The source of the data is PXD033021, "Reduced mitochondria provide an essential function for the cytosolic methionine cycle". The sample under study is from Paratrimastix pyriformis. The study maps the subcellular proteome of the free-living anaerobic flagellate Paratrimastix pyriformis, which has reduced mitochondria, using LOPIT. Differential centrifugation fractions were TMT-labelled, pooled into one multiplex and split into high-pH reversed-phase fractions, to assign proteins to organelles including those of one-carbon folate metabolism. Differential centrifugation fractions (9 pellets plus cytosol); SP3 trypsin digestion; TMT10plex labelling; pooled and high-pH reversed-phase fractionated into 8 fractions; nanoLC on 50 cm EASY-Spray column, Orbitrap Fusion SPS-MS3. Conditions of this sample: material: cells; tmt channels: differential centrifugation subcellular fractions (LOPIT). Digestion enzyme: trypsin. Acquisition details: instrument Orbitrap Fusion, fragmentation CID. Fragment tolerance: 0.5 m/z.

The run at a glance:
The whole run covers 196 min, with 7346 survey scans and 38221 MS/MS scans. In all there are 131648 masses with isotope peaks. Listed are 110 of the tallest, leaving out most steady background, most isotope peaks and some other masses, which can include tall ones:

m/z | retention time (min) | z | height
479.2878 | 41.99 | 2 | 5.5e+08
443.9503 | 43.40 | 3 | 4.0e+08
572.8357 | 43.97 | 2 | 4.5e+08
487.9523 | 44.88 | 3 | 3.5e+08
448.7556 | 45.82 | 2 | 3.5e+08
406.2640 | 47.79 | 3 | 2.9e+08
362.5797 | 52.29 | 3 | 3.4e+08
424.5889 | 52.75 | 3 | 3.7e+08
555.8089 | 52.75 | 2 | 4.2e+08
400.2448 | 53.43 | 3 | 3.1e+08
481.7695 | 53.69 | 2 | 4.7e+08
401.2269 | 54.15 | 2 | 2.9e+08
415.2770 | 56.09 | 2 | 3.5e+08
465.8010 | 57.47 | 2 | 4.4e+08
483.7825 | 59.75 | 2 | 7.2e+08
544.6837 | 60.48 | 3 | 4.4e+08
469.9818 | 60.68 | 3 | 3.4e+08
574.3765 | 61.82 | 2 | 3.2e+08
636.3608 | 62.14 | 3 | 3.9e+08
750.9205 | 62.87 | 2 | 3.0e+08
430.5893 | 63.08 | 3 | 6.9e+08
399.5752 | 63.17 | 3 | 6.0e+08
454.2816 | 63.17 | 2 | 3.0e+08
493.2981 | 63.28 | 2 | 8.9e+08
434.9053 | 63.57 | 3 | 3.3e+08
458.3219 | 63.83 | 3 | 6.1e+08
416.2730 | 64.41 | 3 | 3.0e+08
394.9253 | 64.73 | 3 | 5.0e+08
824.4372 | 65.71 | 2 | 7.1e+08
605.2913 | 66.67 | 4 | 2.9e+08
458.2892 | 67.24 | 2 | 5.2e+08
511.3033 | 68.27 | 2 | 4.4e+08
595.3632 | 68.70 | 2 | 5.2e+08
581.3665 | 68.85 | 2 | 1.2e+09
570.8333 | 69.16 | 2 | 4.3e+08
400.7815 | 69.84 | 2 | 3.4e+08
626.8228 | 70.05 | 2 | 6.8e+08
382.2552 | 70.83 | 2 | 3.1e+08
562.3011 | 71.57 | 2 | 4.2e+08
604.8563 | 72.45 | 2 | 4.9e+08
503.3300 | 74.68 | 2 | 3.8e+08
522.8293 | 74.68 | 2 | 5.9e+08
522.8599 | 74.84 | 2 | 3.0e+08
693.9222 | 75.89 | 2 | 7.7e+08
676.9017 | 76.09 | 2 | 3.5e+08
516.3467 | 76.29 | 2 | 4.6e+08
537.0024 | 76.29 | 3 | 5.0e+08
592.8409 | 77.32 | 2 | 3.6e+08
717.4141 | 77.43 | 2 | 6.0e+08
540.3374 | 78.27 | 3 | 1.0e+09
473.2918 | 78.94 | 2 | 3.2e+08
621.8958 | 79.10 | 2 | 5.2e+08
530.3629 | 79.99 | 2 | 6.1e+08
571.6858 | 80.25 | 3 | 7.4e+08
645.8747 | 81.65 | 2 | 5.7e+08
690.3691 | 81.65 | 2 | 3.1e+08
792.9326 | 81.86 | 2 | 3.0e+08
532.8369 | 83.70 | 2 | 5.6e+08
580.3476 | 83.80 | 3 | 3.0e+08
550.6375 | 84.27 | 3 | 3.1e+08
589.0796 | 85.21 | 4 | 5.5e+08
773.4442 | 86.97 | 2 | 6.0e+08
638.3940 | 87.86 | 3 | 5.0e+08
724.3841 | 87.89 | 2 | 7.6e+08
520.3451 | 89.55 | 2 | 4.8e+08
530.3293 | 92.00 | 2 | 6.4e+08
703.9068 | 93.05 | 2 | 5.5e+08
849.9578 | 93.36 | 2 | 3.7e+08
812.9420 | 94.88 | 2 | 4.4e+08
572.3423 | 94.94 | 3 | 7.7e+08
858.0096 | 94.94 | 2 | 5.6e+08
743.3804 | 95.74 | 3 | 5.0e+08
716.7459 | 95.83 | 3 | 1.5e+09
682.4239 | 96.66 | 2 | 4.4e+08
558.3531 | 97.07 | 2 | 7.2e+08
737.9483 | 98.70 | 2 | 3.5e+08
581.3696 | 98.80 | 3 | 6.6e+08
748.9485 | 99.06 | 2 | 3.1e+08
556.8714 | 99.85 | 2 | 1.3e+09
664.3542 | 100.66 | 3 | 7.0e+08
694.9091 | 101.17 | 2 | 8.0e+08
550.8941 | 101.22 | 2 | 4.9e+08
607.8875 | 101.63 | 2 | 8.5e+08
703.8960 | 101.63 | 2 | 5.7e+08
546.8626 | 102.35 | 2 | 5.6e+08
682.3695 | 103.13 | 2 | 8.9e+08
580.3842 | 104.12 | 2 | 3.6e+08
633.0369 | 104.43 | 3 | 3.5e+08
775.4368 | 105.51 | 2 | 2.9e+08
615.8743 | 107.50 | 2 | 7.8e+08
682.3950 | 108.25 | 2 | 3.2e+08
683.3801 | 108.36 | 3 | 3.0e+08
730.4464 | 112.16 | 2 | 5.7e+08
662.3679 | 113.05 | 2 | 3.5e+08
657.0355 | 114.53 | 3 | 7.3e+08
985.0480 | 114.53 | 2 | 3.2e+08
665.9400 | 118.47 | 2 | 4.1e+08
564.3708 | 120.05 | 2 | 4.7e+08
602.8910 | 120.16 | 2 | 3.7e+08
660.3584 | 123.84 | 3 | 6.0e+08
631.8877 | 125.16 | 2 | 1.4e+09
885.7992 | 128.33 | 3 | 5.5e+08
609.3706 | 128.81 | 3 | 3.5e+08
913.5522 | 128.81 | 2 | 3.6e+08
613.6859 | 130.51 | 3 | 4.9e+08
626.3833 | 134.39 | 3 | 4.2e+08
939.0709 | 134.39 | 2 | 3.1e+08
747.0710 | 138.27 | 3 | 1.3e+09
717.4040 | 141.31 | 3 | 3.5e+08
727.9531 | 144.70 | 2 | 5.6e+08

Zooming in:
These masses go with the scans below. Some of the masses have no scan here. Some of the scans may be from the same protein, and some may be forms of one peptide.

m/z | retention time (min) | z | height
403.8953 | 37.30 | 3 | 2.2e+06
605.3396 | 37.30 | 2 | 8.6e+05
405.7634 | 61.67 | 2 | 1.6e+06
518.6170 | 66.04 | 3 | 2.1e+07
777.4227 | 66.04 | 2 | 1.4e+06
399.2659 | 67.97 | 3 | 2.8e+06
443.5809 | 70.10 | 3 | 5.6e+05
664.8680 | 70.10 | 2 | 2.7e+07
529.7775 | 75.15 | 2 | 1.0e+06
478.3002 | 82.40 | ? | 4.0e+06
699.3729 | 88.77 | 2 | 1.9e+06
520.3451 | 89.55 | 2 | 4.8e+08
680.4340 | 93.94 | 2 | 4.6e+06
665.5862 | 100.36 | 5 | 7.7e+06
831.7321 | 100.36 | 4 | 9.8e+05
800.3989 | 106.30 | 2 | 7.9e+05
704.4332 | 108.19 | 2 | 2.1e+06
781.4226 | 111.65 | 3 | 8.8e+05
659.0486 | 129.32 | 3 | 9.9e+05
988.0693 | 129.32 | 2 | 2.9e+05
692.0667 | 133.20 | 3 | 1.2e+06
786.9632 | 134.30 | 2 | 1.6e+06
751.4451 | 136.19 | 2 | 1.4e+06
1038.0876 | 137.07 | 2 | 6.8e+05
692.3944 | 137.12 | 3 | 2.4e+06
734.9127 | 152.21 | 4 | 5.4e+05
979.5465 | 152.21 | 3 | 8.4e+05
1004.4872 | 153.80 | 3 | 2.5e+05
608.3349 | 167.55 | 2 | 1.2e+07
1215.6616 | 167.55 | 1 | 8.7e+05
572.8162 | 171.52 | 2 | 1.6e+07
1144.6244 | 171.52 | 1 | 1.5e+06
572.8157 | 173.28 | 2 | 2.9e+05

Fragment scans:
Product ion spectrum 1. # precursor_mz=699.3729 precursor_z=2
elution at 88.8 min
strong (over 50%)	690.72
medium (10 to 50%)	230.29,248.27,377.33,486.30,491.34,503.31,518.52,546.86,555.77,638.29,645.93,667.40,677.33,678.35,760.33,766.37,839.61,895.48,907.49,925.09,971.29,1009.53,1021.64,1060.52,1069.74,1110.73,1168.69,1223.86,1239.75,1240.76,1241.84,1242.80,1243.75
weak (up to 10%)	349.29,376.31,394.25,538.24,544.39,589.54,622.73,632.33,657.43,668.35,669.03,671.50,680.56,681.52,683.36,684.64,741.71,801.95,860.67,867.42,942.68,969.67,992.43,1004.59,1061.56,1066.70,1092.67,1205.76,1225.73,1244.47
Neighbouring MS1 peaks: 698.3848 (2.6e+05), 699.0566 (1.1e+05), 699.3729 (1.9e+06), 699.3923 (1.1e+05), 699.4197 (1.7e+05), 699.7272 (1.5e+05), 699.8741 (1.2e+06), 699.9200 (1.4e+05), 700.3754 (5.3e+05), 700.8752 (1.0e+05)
Hits:
1. [TMT6plex]-FNFQENTIR (confidence 0.99)
From: 40S ribosomal protein S3 (PAPYR_4798, A0ABQ8ULE9)
Matched peaks:
y4	503.31
y5	632.33
y6	760.33
y7	907.49
y8	1021.64
b1	377.33
b2	491.34
b3	638.29
b4	766.37
b5	895.48
b6	1009.53
b7	1110.73
b8	1223.86
y4-NH3	486.30
y8-NH3	1004.59
b6-NH3	992.43
b7-H2O	1092.67
b8-H2O	1205.76
a1	349.29
a5	867.42
precursor-H2O 2+	690.72

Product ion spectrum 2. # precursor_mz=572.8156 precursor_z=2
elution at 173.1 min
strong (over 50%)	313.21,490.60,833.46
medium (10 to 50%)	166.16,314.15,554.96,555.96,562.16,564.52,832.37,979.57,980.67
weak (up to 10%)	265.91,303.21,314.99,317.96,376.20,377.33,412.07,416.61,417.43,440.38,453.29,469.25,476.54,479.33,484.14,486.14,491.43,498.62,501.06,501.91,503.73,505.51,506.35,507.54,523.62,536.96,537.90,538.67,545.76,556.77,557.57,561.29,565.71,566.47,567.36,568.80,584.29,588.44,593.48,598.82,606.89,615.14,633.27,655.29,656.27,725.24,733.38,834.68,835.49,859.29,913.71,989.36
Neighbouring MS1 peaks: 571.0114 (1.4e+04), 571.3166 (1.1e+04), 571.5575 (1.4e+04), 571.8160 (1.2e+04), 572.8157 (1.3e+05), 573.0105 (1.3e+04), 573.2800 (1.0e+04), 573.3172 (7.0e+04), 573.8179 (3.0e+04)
Hits:
1. [TMT6plex]-FIADGVFF (confidence 0.99)
From: 40S ribosomal protein S3 (PAPYR_4798, A0ABQ8ULE9)
Matched peaks:
y1	166.16
y2	313.21
y4	469.25
y5	584.29
y6	655.29
b2	490.60
b3	561.29
b5	733.38
b6	832.37
b7	979.57
b2 M+1	491.43

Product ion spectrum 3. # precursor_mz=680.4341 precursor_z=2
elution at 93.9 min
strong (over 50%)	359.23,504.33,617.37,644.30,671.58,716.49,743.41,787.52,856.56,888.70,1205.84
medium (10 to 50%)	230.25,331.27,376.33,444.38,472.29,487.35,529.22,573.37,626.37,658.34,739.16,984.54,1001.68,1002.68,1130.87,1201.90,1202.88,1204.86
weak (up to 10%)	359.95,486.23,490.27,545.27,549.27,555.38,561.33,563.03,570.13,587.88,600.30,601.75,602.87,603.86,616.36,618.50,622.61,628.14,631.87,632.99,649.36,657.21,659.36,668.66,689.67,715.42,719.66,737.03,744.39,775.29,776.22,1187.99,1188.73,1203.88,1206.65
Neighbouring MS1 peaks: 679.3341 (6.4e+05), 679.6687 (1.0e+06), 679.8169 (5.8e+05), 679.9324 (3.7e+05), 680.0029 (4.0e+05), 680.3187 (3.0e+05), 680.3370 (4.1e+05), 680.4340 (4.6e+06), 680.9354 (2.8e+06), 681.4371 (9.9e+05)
Hits:
1. [TMT6plex]-ELTAVIQK[TMT6plex] (confidence 0.99)
From: 40S ribosomal protein S3 (PAPYR_4798, A0ABQ8ULE9)
Matched peaks:
y1	376.33
y2	504.33
y3	617.37
y4	716.49
y5	787.52
y6	888.70
y7	1001.68
b1	359.23
b2	472.29
b3	573.37
b4	644.30
b5	743.41
b6	856.56
b7	984.54
y2-H2O	486.23
y2-NH3	487.35
y3-NH3	600.30
b3-H2O	555.38
b4-H2O	626.37
a1	331.27
a2	444.38
a3	545.27
a4	616.36
a5	715.42
precursor-H2O 2+	671.58
y3 M+1	618.50
b5 M+1	744.39
y7 M+1	1002.68

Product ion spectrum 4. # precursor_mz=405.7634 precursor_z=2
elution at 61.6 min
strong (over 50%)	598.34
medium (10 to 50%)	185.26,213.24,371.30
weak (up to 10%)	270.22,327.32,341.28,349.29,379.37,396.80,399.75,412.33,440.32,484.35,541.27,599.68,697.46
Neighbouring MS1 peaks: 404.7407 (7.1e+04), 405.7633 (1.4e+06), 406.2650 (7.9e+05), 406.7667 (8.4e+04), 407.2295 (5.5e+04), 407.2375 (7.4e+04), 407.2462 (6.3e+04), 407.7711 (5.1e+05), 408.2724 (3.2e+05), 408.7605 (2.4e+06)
Hits:
1. LVGGLPVR (confidence 0.99)
From: 40S ribosomal protein S3 (PAPYR_4798, A0ABQ8ULE9)
Matched peaks:
y3	371.30
y4	484.35
y5	541.27
y6	598.34
y7	697.46
b2	213.24
b3	270.22
b4	327.32
b5	440.32
a2	185.26
precursor-H2O 2+	396.80

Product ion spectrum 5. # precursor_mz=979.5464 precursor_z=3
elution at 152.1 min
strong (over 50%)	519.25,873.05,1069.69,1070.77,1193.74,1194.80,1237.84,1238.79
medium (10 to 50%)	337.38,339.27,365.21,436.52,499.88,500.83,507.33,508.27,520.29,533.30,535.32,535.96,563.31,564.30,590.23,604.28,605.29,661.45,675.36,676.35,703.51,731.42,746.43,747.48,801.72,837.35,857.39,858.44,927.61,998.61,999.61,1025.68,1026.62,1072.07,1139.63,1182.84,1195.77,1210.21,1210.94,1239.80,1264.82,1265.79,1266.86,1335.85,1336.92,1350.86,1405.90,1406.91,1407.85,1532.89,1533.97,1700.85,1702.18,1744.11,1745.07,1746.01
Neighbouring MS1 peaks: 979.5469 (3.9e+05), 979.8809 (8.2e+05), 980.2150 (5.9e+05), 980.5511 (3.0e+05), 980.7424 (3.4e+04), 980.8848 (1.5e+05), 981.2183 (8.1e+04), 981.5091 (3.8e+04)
Hits:
1. [TMT6plex]-YAVPAPVAAPAPAPVAAPAPAPVAAPQQF (confidence 0.99)
From: 40S ribosomal protein S3 (PAPYR_4798, A0ABQ8ULE9)
Matched peaks:
y4	519.25
y6	661.45
y10	1025.68
y12	1193.74
y13	1264.82
y14	1335.85
b3	563.31
b5	731.42
b7	927.61
b8	998.61
b8 2+	499.88
b9	1069.69
b11	1237.84
b13	1405.90
b15 2+	801.72
b16 2+	837.35
b17	1744.11
b13 2+ or a5	703.51
y4 M+1	520.29

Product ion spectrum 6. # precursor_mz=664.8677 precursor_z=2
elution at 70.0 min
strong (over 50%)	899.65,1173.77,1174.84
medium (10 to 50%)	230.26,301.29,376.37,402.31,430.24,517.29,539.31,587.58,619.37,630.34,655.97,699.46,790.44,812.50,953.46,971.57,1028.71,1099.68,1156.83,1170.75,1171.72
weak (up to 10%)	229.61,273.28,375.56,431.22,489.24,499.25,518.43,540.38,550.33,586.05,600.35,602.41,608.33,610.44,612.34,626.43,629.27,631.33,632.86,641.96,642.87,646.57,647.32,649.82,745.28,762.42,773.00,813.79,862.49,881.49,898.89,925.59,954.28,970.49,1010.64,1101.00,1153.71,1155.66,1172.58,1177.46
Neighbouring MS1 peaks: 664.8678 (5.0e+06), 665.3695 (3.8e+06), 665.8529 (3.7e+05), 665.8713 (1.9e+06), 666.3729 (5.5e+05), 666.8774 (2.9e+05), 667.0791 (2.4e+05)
Hits:
1. [TMT6plex]-AESLC[Carbamidomethyl]YK[TMT6plex] (confidence 0.99)
From: 40S ribosomal protein S3 (PAPYR_4798, A0ABQ8ULE9)
Matched peaks:
y1	376.37
y2	539.31
y3	699.46
y4	812.50
y5	899.65
y6	1028.71
b1	301.29
b2	430.24
b3	517.29
b4	630.34
b5	790.44
b6	953.46
y6-H2O	1010.64
b3-H2O	499.25
b4-H2O	612.34
a1	273.28
a2	402.31
a3	489.24
a4	602.41
a5	762.42
a6	925.59
precursor-H2O 2+	655.97
b2 M+1	431.22
b3 M+1	518.43
y2 M+1	540.38
b4 M+1	631.33
b6 M+1	954.28

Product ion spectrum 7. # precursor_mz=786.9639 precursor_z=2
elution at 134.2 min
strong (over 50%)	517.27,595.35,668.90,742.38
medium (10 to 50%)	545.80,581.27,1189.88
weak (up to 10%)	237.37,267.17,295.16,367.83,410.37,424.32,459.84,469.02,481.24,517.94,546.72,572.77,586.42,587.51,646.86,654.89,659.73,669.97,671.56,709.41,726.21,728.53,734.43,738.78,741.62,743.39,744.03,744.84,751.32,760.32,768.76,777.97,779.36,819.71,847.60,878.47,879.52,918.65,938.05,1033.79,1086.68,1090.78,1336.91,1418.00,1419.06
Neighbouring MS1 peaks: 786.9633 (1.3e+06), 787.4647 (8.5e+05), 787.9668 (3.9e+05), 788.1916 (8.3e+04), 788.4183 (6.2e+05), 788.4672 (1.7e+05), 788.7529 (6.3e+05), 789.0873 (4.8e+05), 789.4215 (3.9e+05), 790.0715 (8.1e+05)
Hits:
1. [TMT6plex]-K[TMT6plex]FIADGVFFA (confidence 0.99)
From: 40S ribosomal protein S3 (PAPYR_4798, A0ABQ8ULE9)
Matched peaks:
b1	587.51
b2	734.43
b3	847.60
b4	918.65
b5	1033.79
b5 2+	517.27
b6	1090.78
b6 2+	545.80
b7	1189.88
b7 2+	595.35
b8	1336.91
b8 2+	668.90
b9 2+	742.38
precursor-H2O 2+	777.97

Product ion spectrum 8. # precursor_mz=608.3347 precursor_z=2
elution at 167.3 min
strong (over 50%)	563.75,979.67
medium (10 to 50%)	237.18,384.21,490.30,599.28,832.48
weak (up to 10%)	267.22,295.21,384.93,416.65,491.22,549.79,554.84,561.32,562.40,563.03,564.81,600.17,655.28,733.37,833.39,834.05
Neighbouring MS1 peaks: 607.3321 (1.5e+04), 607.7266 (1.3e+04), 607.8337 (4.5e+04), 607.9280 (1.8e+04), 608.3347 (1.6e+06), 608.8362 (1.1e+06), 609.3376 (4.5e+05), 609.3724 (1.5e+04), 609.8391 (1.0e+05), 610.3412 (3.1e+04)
Against scan 2, this peptide measures about 71.04 Da heavier. The peaks in common include scan 2's b2, b3, b5, b6 and b7. Moved by the same mass: that scan's y1 to 237.18 (y2 here), y2 to 384.21 (y3 here), y5 to 655.28 (y6 here).
Hits:
1. [TMT6plex]-FIADGVFFA (confidence 0.99)
From: 40S ribosomal protein S3 (PAPYR_4798, A0ABQ8ULE9)
Matched peaks:
y2	237.18
y3	384.21
y6	655.28
b2	490.30
b3	561.32
b5	733.37
b6	832.48
b7	979.67
precursor-H2O 2+	599.28
b2 M+1	491.22
b6 M+1	833.39

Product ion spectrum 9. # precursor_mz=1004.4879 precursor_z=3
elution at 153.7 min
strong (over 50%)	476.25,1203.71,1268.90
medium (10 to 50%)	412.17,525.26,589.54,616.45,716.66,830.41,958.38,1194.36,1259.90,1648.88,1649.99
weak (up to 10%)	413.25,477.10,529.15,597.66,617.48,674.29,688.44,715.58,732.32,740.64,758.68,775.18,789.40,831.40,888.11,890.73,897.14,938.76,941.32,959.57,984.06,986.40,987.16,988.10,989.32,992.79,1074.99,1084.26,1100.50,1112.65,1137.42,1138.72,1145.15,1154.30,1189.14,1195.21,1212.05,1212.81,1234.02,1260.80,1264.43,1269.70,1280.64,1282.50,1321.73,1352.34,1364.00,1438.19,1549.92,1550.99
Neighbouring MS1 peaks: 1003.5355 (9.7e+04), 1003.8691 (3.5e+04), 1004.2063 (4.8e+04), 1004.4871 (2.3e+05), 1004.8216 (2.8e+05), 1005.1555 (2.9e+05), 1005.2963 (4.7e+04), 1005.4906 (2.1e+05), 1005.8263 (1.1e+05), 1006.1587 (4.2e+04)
Hits:
1. [TMT6plex]-SWIVDGASFEDLVC[Carbamidomethyl]DQNGTVLPGM[Oxidation]R (confidence 0.98)
From: Elongation of fatty acids protein (PAPYR_3943, A0ABQ8UQA1)
Matched peaks:
y4	476.25
y5	589.54
y6	688.44
y7	789.40
y11	1203.71
y17 2+	984.06
b3	616.45
b4	715.58
b5	830.41
b7	958.38
b10	1321.73
b12	1549.92
b13	1648.88
b20 2+	1212.05
b21 2+	1268.90
b21-H2O 2+	1259.90
y4 M+1	477.10
b3 M+1	617.48
b5 M+1	831.40
b13 M+1	1649.99

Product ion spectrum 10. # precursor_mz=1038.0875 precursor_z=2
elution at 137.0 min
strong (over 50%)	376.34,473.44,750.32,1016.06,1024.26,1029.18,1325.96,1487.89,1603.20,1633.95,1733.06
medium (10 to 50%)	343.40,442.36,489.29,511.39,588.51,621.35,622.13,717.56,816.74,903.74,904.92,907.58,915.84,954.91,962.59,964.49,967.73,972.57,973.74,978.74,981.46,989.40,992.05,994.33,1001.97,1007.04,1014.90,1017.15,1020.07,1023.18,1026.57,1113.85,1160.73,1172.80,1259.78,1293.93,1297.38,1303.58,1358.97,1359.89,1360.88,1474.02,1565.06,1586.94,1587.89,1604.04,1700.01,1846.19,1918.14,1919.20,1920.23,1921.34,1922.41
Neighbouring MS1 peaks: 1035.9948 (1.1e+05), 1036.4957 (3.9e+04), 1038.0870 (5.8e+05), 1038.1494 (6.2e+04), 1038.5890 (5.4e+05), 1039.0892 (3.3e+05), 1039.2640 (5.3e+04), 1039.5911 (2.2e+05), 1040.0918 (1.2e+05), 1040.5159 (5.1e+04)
Hits:
1. [TMT6plex]-DYLQ[Deamidated]PDVVTVLEPK[TMT6plex] (confidence 0.95)
From: 40S ribosomal protein S3 (PAPYR_4798, A0ABQ8ULE9)
Matched peaks:
y1	376.34
y2	473.44
y6	915.84
y7	1014.90
y8	1113.85
y10	1325.96
b3	621.35
b4	750.32
b6	962.59
b8	1160.73
b11	1474.02
b13	1700.01
precursor-H2O 2+	1029.18

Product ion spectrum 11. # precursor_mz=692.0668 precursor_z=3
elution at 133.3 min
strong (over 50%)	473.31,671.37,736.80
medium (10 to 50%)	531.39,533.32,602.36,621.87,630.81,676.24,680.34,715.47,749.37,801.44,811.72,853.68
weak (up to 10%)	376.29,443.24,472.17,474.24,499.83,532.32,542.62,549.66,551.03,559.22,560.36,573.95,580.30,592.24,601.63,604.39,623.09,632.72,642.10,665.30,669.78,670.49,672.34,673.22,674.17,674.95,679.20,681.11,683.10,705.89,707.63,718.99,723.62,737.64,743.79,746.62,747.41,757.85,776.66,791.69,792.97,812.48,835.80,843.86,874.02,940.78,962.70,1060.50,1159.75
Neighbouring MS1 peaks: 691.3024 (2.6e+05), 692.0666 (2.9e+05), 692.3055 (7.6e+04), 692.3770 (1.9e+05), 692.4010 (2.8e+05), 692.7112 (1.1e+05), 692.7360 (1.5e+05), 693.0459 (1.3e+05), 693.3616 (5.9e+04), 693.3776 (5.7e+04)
Hits:
1. [TMT6plex]-DYLQPDVVTVLEPK[TMT6plex] (confidence 0.99)
From: 40S ribosomal protein S3 (PAPYR_4798, A0ABQ8ULE9)
Matched peaks:
y1	376.29
y2	473.31
y3	602.36
y4	715.47
b4	749.37
b7	1060.50
b8	1159.75
b8 2+	580.30
b9 2+	630.81
b10 2+	680.34
b11 2+	736.80
b12 2+	801.44
b9-H2O 2+	621.87
b10-H2O 2+	671.37
y2 M+1	474.24

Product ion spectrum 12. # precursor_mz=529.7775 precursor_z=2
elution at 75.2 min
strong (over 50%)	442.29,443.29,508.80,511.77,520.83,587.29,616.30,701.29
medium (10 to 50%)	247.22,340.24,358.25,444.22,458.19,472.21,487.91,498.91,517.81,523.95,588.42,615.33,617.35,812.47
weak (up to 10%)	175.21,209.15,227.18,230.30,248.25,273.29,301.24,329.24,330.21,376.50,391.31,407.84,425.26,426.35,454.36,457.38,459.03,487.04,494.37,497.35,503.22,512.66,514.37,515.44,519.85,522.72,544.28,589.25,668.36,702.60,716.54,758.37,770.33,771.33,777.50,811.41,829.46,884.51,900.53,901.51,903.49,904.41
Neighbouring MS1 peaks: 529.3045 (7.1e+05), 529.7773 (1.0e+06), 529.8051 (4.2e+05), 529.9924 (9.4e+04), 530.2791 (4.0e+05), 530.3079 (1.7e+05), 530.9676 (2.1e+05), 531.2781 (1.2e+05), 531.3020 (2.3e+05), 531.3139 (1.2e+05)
Hits:
1. [Acetyl]-TTLNPVSER (confidence 0.99)
From: Pre-rRNA-processing protein TSR2 homolog (PAPYR_3690, A0ABQ8UM76)
Matched peaks:
y1	175.21
y3	391.31
y5	587.29
y6	701.29
y7 2+	407.84
y8 2+	458.19
b3	358.25
b4	472.21
b6	668.36
b8	884.51
b2-H2O	227.18
b3-H2O	340.24
b4-H2O	454.36
a3	330.21
precursor-H2O 2+	520.83
y5 M+1	588.42

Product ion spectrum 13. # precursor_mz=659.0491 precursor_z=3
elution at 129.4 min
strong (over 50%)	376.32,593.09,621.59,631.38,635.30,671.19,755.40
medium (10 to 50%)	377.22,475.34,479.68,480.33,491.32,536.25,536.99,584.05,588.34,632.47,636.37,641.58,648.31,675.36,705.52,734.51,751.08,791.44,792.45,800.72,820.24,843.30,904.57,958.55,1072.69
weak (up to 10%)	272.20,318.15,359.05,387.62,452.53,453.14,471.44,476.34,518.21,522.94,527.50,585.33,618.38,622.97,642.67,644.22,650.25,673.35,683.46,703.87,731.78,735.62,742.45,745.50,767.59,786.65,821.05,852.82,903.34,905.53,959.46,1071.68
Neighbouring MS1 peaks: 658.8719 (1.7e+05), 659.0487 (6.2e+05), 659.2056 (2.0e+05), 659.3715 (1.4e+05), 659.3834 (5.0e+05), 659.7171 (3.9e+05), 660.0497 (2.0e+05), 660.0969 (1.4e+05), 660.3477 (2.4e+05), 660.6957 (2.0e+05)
Hits:
1. [TMT6plex]-SVDLEQGILGVC[Carbamidomethyl]VK[TMT6plex] (confidence 0.99)
From: 40S ribosomal protein S3 (PAPYR_4798, A0ABQ8ULE9)
Matched peaks:
y1	376.32
y2	475.34
y3	635.30
y3 2+	318.15
y4	734.51
y5	791.44
y6	904.57
b7	958.55
b7 2+	479.68
b8	1071.68
b8 2+	536.25
b9 2+	593.09
b10 2+	621.59
b11 2+	671.19
b12 2+	751.08
b13 2+	800.72
y3-NH3	618.38
b5-H2O	755.40
b9-H2O 2+	584.05
y1 M+1	377.22
y2 M+1	476.34
y3 M+1	636.37
y5 M+1	792.45
y6 M+1	905.53
b7 M+1	959.46

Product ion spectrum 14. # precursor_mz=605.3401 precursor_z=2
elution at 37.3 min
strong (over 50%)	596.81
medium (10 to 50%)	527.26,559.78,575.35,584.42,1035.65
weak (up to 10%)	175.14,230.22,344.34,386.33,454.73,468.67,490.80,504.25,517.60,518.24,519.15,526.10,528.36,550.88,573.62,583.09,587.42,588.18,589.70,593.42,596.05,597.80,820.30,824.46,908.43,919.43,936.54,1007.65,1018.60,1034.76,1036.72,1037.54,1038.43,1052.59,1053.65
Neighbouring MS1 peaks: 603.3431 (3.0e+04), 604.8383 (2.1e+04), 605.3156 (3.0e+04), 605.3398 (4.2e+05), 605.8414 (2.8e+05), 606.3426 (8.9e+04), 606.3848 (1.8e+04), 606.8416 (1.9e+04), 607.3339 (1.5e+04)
Hits:
1. [TMT6plex]-RAC[Carbamidomethyl]YGVVR (confidence 0.95)
From: 40S ribosomal protein S3 (PAPYR_4798, A0ABQ8ULE9)
Matched peaks:
y1	175.14
y5	593.42
y7	824.46
b1	386.33
b6	936.54
b7	1035.65
y5-H2O	575.35
b6-NH3	919.43
b7-NH3	1018.60
a7	1007.65
precursor-H2O 2+	596.81
b7 M+1	1036.72

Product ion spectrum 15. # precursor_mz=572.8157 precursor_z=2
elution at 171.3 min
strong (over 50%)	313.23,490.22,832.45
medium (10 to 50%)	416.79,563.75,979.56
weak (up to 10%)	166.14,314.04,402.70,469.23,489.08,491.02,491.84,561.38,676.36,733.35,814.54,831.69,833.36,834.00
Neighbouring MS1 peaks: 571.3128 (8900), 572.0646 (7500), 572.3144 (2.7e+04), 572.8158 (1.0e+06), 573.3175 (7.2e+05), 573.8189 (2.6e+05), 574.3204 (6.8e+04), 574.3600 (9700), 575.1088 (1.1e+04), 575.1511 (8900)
The same precursor as scan 2, but 2 min earlier. Shared peaks include that scan's b2, b3, b5, b6, b7, y1, y2 and y4.
Hits:
1. [TMT6plex]-FIADGVFF (confidence 0.99)
From: 40S ribosomal protein S3 (PAPYR_4798, A0ABQ8ULE9)
Matched peaks:
y1	166.14
y2	313.23
y4	469.23
b2	490.22
b3	561.38
b4	676.36
b5	733.35
b6	832.45
b7	979.56
b6-H2O	814.54
precursor-H2O 2+	563.75
b2 M+1	491.02
b6 M+1	833.36

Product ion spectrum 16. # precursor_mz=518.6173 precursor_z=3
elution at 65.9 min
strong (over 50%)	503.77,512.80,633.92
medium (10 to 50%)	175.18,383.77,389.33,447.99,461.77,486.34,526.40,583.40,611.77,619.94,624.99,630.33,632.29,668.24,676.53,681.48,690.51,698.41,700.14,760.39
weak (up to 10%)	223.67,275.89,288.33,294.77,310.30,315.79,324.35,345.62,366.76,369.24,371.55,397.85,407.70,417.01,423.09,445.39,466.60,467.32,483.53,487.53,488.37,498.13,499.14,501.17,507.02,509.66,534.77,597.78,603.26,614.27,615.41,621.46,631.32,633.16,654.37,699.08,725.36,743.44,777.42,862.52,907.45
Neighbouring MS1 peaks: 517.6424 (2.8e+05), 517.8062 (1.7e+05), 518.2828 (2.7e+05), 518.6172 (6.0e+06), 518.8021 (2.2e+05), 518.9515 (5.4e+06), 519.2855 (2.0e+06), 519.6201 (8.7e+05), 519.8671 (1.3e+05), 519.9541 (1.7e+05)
Relative to scan 1, this peptide measures about 156.10 Da heavier. The peaks in common include that scan's y5, y6 and y7.
Hits:
1. [TMT6plex]-RFNFQENTIR (confidence 0.99)
From: 40S ribosomal protein S3 (PAPYR_4798, A0ABQ8ULE9)
Matched peaks:
y1	175.18
y2	288.33
y3	389.33
y5	632.29
y6	760.39
y7	907.45
b3 2+	324.35
b4 2+	397.85
b5 2+	461.77
b6 2+	526.40
b7 2+	583.40
b8 2+	633.92
b9 2+	690.51
y4-NH3	486.34
y6-NH3	743.44
y7-H2O 2+	445.39
b3-NH3	630.33
b4-NH3	777.42
b8-H2O 2+	624.99
b9-H2O 2+	681.48
precursor-H2O 3+	512.80
b3-NH3 M+1	631.32
y5 M+1	633.16

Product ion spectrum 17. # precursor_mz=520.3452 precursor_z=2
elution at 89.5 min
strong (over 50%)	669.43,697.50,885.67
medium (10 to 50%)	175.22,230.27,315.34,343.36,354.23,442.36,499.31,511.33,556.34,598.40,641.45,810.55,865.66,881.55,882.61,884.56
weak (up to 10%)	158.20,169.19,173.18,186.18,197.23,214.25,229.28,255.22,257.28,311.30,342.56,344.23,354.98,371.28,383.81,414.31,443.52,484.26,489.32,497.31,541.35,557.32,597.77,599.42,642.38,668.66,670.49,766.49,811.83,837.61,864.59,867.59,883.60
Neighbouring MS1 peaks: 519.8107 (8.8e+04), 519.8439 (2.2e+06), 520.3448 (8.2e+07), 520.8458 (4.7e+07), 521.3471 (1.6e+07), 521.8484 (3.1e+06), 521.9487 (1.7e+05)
Relative to scan 4, the neutral mass is about 229.16 Da heavier. Recurring here: that scan's y3, y4, y5, y6 and y7. Moved by the same mass: that scan's b2 to 442.36, b3 to 499.31, b4 to 556.34, b5 to 669.43.
Hits:
1. [TMT6plex]-LVGGLPVR (confidence 0.99)
From: 40S ribosomal protein S3 (PAPYR_4798, A0ABQ8ULE9)
Matched peaks:
y1	175.22
y3	371.28
y4	484.26
y5	541.35
y6	598.40
y7	697.50
b1	343.36
b2	442.36
b3	499.31
b4	556.34
b5	669.43
b6	766.49
b7	865.66
y1-NH3	158.20
y2-NH3	257.28
y3-NH3	354.23
a1	315.34
a2	414.31
a5	641.45
a7	837.61
precursor-H2O 2+	511.33
b2 M+1	443.52
b4 M+1	557.32
y6 M+1	599.42
b5 M+1	670.49

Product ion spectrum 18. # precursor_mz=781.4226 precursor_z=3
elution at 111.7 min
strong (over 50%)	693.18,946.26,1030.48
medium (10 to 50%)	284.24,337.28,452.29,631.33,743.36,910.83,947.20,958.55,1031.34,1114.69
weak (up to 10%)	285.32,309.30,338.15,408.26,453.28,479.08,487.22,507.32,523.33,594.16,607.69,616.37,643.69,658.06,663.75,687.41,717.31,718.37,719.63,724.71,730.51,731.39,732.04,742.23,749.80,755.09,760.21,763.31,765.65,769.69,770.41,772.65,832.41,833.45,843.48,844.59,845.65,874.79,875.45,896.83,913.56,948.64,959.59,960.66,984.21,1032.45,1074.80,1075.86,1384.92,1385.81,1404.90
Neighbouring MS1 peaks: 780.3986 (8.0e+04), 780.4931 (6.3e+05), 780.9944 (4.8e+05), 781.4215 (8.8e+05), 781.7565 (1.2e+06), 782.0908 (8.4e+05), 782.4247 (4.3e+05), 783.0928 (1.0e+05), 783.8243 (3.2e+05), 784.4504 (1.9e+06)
Hits:
1. [TMT6plex]-FASHPNPAYAVPAPVAAPAPAP (confidence 0.90)
From: 40S ribosomal protein S3 (PAPYR_4798, A0ABQ8ULE9)
Matched peaks:
y3	284.24
y5	452.29
y6	523.33
y11	958.55
b10 2+	643.69
b11 2+	693.18
b16 2+	910.83
b17 2+	946.26
b19 2+	1030.48
y10-H2O	843.48
y5 M+1	453.28
y11 M+1	959.59

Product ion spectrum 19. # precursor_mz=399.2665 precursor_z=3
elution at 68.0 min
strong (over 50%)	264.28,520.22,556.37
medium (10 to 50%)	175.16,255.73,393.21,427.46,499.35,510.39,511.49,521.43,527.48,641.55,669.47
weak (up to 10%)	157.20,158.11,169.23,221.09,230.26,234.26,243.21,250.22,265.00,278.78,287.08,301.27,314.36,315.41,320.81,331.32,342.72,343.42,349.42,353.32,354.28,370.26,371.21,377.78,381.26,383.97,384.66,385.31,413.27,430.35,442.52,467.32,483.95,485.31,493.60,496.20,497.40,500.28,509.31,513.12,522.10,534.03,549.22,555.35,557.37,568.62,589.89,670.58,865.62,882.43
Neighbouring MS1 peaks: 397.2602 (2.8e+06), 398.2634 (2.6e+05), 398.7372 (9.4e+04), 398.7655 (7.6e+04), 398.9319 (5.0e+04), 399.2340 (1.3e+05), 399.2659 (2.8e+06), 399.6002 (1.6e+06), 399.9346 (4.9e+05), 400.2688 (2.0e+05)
Compared with scan 17, the neutral mass is about 156.10 Da heavier. The peaks in common include that scan's b1, b3, b4, b5, b7 and y1. Shifted by that mass: scan 17's y3 to 527.48 (y4 here).
Hits:
1. [TMT6plex]-LVGGLPVRR (confidence 0.99)
From: 40S ribosomal protein S3 (PAPYR_4798, A0ABQ8ULE9)
Matched peaks:
y1	175.16
y2	331.32
y3	430.35
y4	527.48
y4 2+	264.28
y5 2+	320.81
y6 2+	349.42
y7 2+	377.78
y8 2+	427.46
b1	343.42
b3	499.35
b4	556.37
b5	669.47
b6 2+	383.97
b7	865.62
b8 2+	511.49
y3-NH3	413.27
y4-NH3	510.39
precursor-H2O 3+	393.21
b3 M+1	500.28
b4 M+1	557.37
b5 M+1	670.58

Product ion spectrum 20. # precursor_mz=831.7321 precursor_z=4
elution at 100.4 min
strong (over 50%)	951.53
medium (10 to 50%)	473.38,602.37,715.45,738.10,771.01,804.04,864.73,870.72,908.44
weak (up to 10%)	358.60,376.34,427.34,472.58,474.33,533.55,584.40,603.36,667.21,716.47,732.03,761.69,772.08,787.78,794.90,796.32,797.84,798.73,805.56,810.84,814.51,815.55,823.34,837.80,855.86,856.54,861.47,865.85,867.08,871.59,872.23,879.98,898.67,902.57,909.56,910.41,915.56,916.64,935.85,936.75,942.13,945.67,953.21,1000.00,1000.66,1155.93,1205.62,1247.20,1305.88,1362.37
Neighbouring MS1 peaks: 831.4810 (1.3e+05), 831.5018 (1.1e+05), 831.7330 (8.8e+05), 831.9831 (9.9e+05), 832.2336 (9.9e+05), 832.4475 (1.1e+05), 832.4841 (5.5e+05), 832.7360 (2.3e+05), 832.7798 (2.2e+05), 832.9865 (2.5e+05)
Against scan 11, this peptide measures about 1249.72 Da heavier. Recurring here: scan 11's y1, y2, y3 and y4.
Hits:
1. [TMT6plex]-K[TMT6plex]EHPDGK[TMT6plex]DYLQPDVVTVLEPK[TMT6plex] (confidence 0.99)
From: 40S ribosomal protein S3 (PAPYR_4798, A0ABQ8ULE9)
Matched peaks:
y1	376.34
y2	473.38
y3	602.37
y4	715.45
y5	814.51
y6	915.56
b5 2+	533.55
b11 2+	1000.00
b11 3+	667.21
b13 3+	738.10
b14 3+	771.01
b15 3+	804.04
b18 3+	908.44
b19 3+	951.53
y3-H2O	584.40
b17 3+ or b9-H2O 2+	870.72
y2 M+1	474.33
y3 M+1	603.36
y5 M+1	815.55
y6 M+1	916.64

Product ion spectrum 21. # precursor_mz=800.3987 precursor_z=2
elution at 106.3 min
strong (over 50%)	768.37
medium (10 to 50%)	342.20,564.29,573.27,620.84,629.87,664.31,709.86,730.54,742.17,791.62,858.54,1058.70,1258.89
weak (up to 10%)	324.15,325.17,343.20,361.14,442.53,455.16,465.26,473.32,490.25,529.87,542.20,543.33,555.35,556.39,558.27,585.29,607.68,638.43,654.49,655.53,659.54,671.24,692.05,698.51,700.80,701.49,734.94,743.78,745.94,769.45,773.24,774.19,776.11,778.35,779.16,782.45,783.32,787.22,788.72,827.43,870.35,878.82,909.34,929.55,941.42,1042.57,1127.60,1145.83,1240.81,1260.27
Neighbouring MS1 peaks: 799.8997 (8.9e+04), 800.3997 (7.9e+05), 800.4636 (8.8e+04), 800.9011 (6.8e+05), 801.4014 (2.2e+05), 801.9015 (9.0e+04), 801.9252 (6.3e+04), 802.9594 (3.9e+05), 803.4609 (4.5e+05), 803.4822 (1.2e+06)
Hits:
1. [TMT6plex]-GLSATAQAESLC[Carbamidomethyl]Y (confidence 0.99)
From: 40S ribosomal protein S3 (PAPYR_4798, A0ABQ8ULE9)
Matched peaks:
y2	342.20
y3	455.16
y4	542.20
y5	671.24
y6	742.17
y7	870.35
y8	941.42
y9	1042.57
b5	659.54
b6	730.54
b7	858.54
b8	929.55
b9	1058.70
b10	1145.83
b11	1258.89
y2-H2O	324.15
b10-H2O	1127.60
b11-H2O	1240.81
precursor-H2O 2+	791.62
y4 M+1	543.33

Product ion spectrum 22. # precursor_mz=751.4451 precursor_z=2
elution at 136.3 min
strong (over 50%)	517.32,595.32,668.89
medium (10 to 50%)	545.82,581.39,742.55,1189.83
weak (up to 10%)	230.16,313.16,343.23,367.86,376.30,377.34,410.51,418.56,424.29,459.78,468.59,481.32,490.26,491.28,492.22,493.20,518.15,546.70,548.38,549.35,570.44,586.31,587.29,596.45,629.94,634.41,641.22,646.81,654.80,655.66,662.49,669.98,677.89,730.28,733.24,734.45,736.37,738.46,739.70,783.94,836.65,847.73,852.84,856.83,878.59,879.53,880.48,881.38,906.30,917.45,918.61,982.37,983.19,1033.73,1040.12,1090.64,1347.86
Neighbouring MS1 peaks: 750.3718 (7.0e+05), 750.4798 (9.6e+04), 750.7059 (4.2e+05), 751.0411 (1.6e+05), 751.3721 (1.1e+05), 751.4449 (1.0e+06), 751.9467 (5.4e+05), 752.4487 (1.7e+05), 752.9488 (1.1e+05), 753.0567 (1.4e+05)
Compared with scan 7, this peptide measures about 71.04 Da lighter. Shared peaks include that scan's b4, b5, b5 2+, b6, b6 2+, b7, b7 2+ and b8 2+.
Hits:
1. [TMT6plex]-K[TMT6plex]FIADGVFF (confidence 0.99)
From: 40S ribosomal protein S3 (PAPYR_4798, A0ABQ8ULE9)
Matched peaks:
y2	313.16
b3	847.73
b4	918.61
b5	1033.73
b5 2+	517.32
b6	1090.64
b6 2+	545.82
b7	1189.83
b7 2+	595.32
b8 2+	668.89
precursor-H2O 2+	742.55

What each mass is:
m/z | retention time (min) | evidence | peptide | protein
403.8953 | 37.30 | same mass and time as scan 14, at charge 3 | [TMT6plex]-RAC[Carbamidomethyl]YGVVR | 40S ribosomal protein S3 (A0ABQ8ULE9)
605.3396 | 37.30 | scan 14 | [TMT6plex]-RAC[Carbamidomethyl]YGVVR | 40S ribosomal protein S3 (A0ABQ8ULE9)
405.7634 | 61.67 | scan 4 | LVGGLPVR | 40S ribosomal protein S3 (A0ABQ8ULE9)
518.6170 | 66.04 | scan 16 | [TMT6plex]-RFNFQENTIR | 40S ribosomal protein S3 (A0ABQ8ULE9)
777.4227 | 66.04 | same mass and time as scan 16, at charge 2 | [TMT6plex]-RFNFQENTIR | 40S ribosomal protein S3 (A0ABQ8ULE9)
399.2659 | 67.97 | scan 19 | [TMT6plex]-LVGGLPVRR | 40S ribosomal protein S3 (A0ABQ8ULE9)
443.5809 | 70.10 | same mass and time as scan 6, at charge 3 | [TMT6plex]-AESLC[Carbamidomethyl]YK[TMT6plex] | 40S ribosomal protein S3 (A0ABQ8ULE9)
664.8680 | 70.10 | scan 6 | [TMT6plex]-AESLC[Carbamidomethyl]YK[TMT6plex] | 40S ribosomal protein S3 (A0ABQ8ULE9)
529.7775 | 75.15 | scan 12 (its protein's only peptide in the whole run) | [Acetyl]-TTLNPVSER | Pre-rRNA-processing protein TSR2 homolog (A0ABQ8UM76) (rests on one peptide)
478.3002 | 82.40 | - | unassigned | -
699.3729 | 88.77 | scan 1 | [TMT6plex]-FNFQENTIR | 40S ribosomal protein S3 (A0ABQ8ULE9)
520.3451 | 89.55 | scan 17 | [TMT6plex]-LVGGLPVR | 40S ribosomal protein S3 (A0ABQ8ULE9)
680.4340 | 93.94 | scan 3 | [TMT6plex]-ELTAVIQK[TMT6plex] | 40S ribosomal protein S3 (A0ABQ8ULE9)
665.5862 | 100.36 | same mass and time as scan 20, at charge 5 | [TMT6plex]-K[TMT6plex]EHPDGK[TMT6plex]DYLQPDVVTVLEPK[TMT6plex] | 40S ribosomal protein S3 (A0ABQ8ULE9)
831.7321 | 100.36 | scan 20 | [TMT6plex]-K[TMT6plex]EHPDGK[TMT6plex]DYLQPDVVTVLEPK[TMT6plex] | 40S ribosomal protein S3 (A0ABQ8ULE9)
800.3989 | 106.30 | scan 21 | [TMT6plex]-GLSATAQAESLC[Carbamidomethyl]Y | 40S ribosomal protein S3 (A0ABQ8ULE9)
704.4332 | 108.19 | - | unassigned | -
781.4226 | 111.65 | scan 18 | [TMT6plex]-FASHPNPAYAVPAPVAAPAPAP | 40S ribosomal protein S3 (A0ABQ8ULE9)
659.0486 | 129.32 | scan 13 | [TMT6plex]-SVDLEQGILGVC[Carbamidomethyl]VK[TMT6plex] | 40S ribosomal protein S3 (A0ABQ8ULE9)
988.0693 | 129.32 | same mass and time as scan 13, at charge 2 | [TMT6plex]-SVDLEQGILGVC[Carbamidomethyl]VK[TMT6plex] | 40S ribosomal protein S3 (A0ABQ8ULE9)
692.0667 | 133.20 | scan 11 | [TMT6plex]-DYLQPDVVTVLEPK[TMT6plex] | 40S ribosomal protein S3 (A0ABQ8ULE9)
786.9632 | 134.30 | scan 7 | [TMT6plex]-K[TMT6plex]FIADGVFFA | 40S ribosomal protein S3 (A0ABQ8ULE9)
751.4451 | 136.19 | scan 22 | [TMT6plex]-K[TMT6plex]FIADGVFF | 40S ribosomal protein S3 (A0ABQ8ULE9)
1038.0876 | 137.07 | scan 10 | [TMT6plex]-DYLQ[Deamidated]PDVVTVLEPK[TMT6plex] | 40S ribosomal protein S3 (A0ABQ8ULE9)
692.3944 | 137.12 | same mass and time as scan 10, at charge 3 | [TMT6plex]-DYLQ[Deamidated]PDVVTVLEPK[TMT6plex] | 40S ribosomal protein S3 (A0ABQ8ULE9)
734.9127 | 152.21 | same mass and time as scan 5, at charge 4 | [TMT6plex]-YAVPAPVAAPAPAPVAAPAPAPVAAPQQF | 40S ribosomal protein S3 (A0ABQ8ULE9)
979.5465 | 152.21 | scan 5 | [TMT6plex]-YAVPAPVAAPAPAPVAAPAPAPVAAPQQF | 40S ribosomal protein S3 (A0ABQ8ULE9)
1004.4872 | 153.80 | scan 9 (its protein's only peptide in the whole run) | [TMT6plex]-SWIVDGASFEDLVC[Carbamidomethyl]DQNGTVLPGM[Oxidation]R | Elongation of fatty acids protein (A0ABQ8UQA1) (rests on one peptide)
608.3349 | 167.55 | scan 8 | [TMT6plex]-FIADGVFFA | 40S ribosomal protein S3 (A0ABQ8ULE9)
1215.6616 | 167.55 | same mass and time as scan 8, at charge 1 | [TMT6plex]-FIADGVFFA | 40S ribosomal protein S3 (A0ABQ8ULE9)
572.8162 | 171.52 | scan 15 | [TMT6plex]-FIADGVFF | 40S ribosomal protein S3 (A0ABQ8ULE9)
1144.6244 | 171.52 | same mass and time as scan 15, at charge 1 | [TMT6plex]-FIADGVFF | 40S ribosomal protein S3 (A0ABQ8ULE9)
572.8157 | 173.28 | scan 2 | [TMT6plex]-FIADGVFF | 40S ribosomal protein S3 (A0ABQ8ULE9)

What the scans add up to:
- Scans 1, 2, 3, 4, 5, 6, 7, 8, 10, 11, 13, 14, 15, 16, 17, 18, 19, 20, 21 and 22: 17 peptides of 40S ribosomal protein S3 (PAPYR_4798, A0ABQ8ULE9). These scans cover residues 12-21, 70-87, 97-126, 176-189, 196-216 and 228-264 of its 264 residues.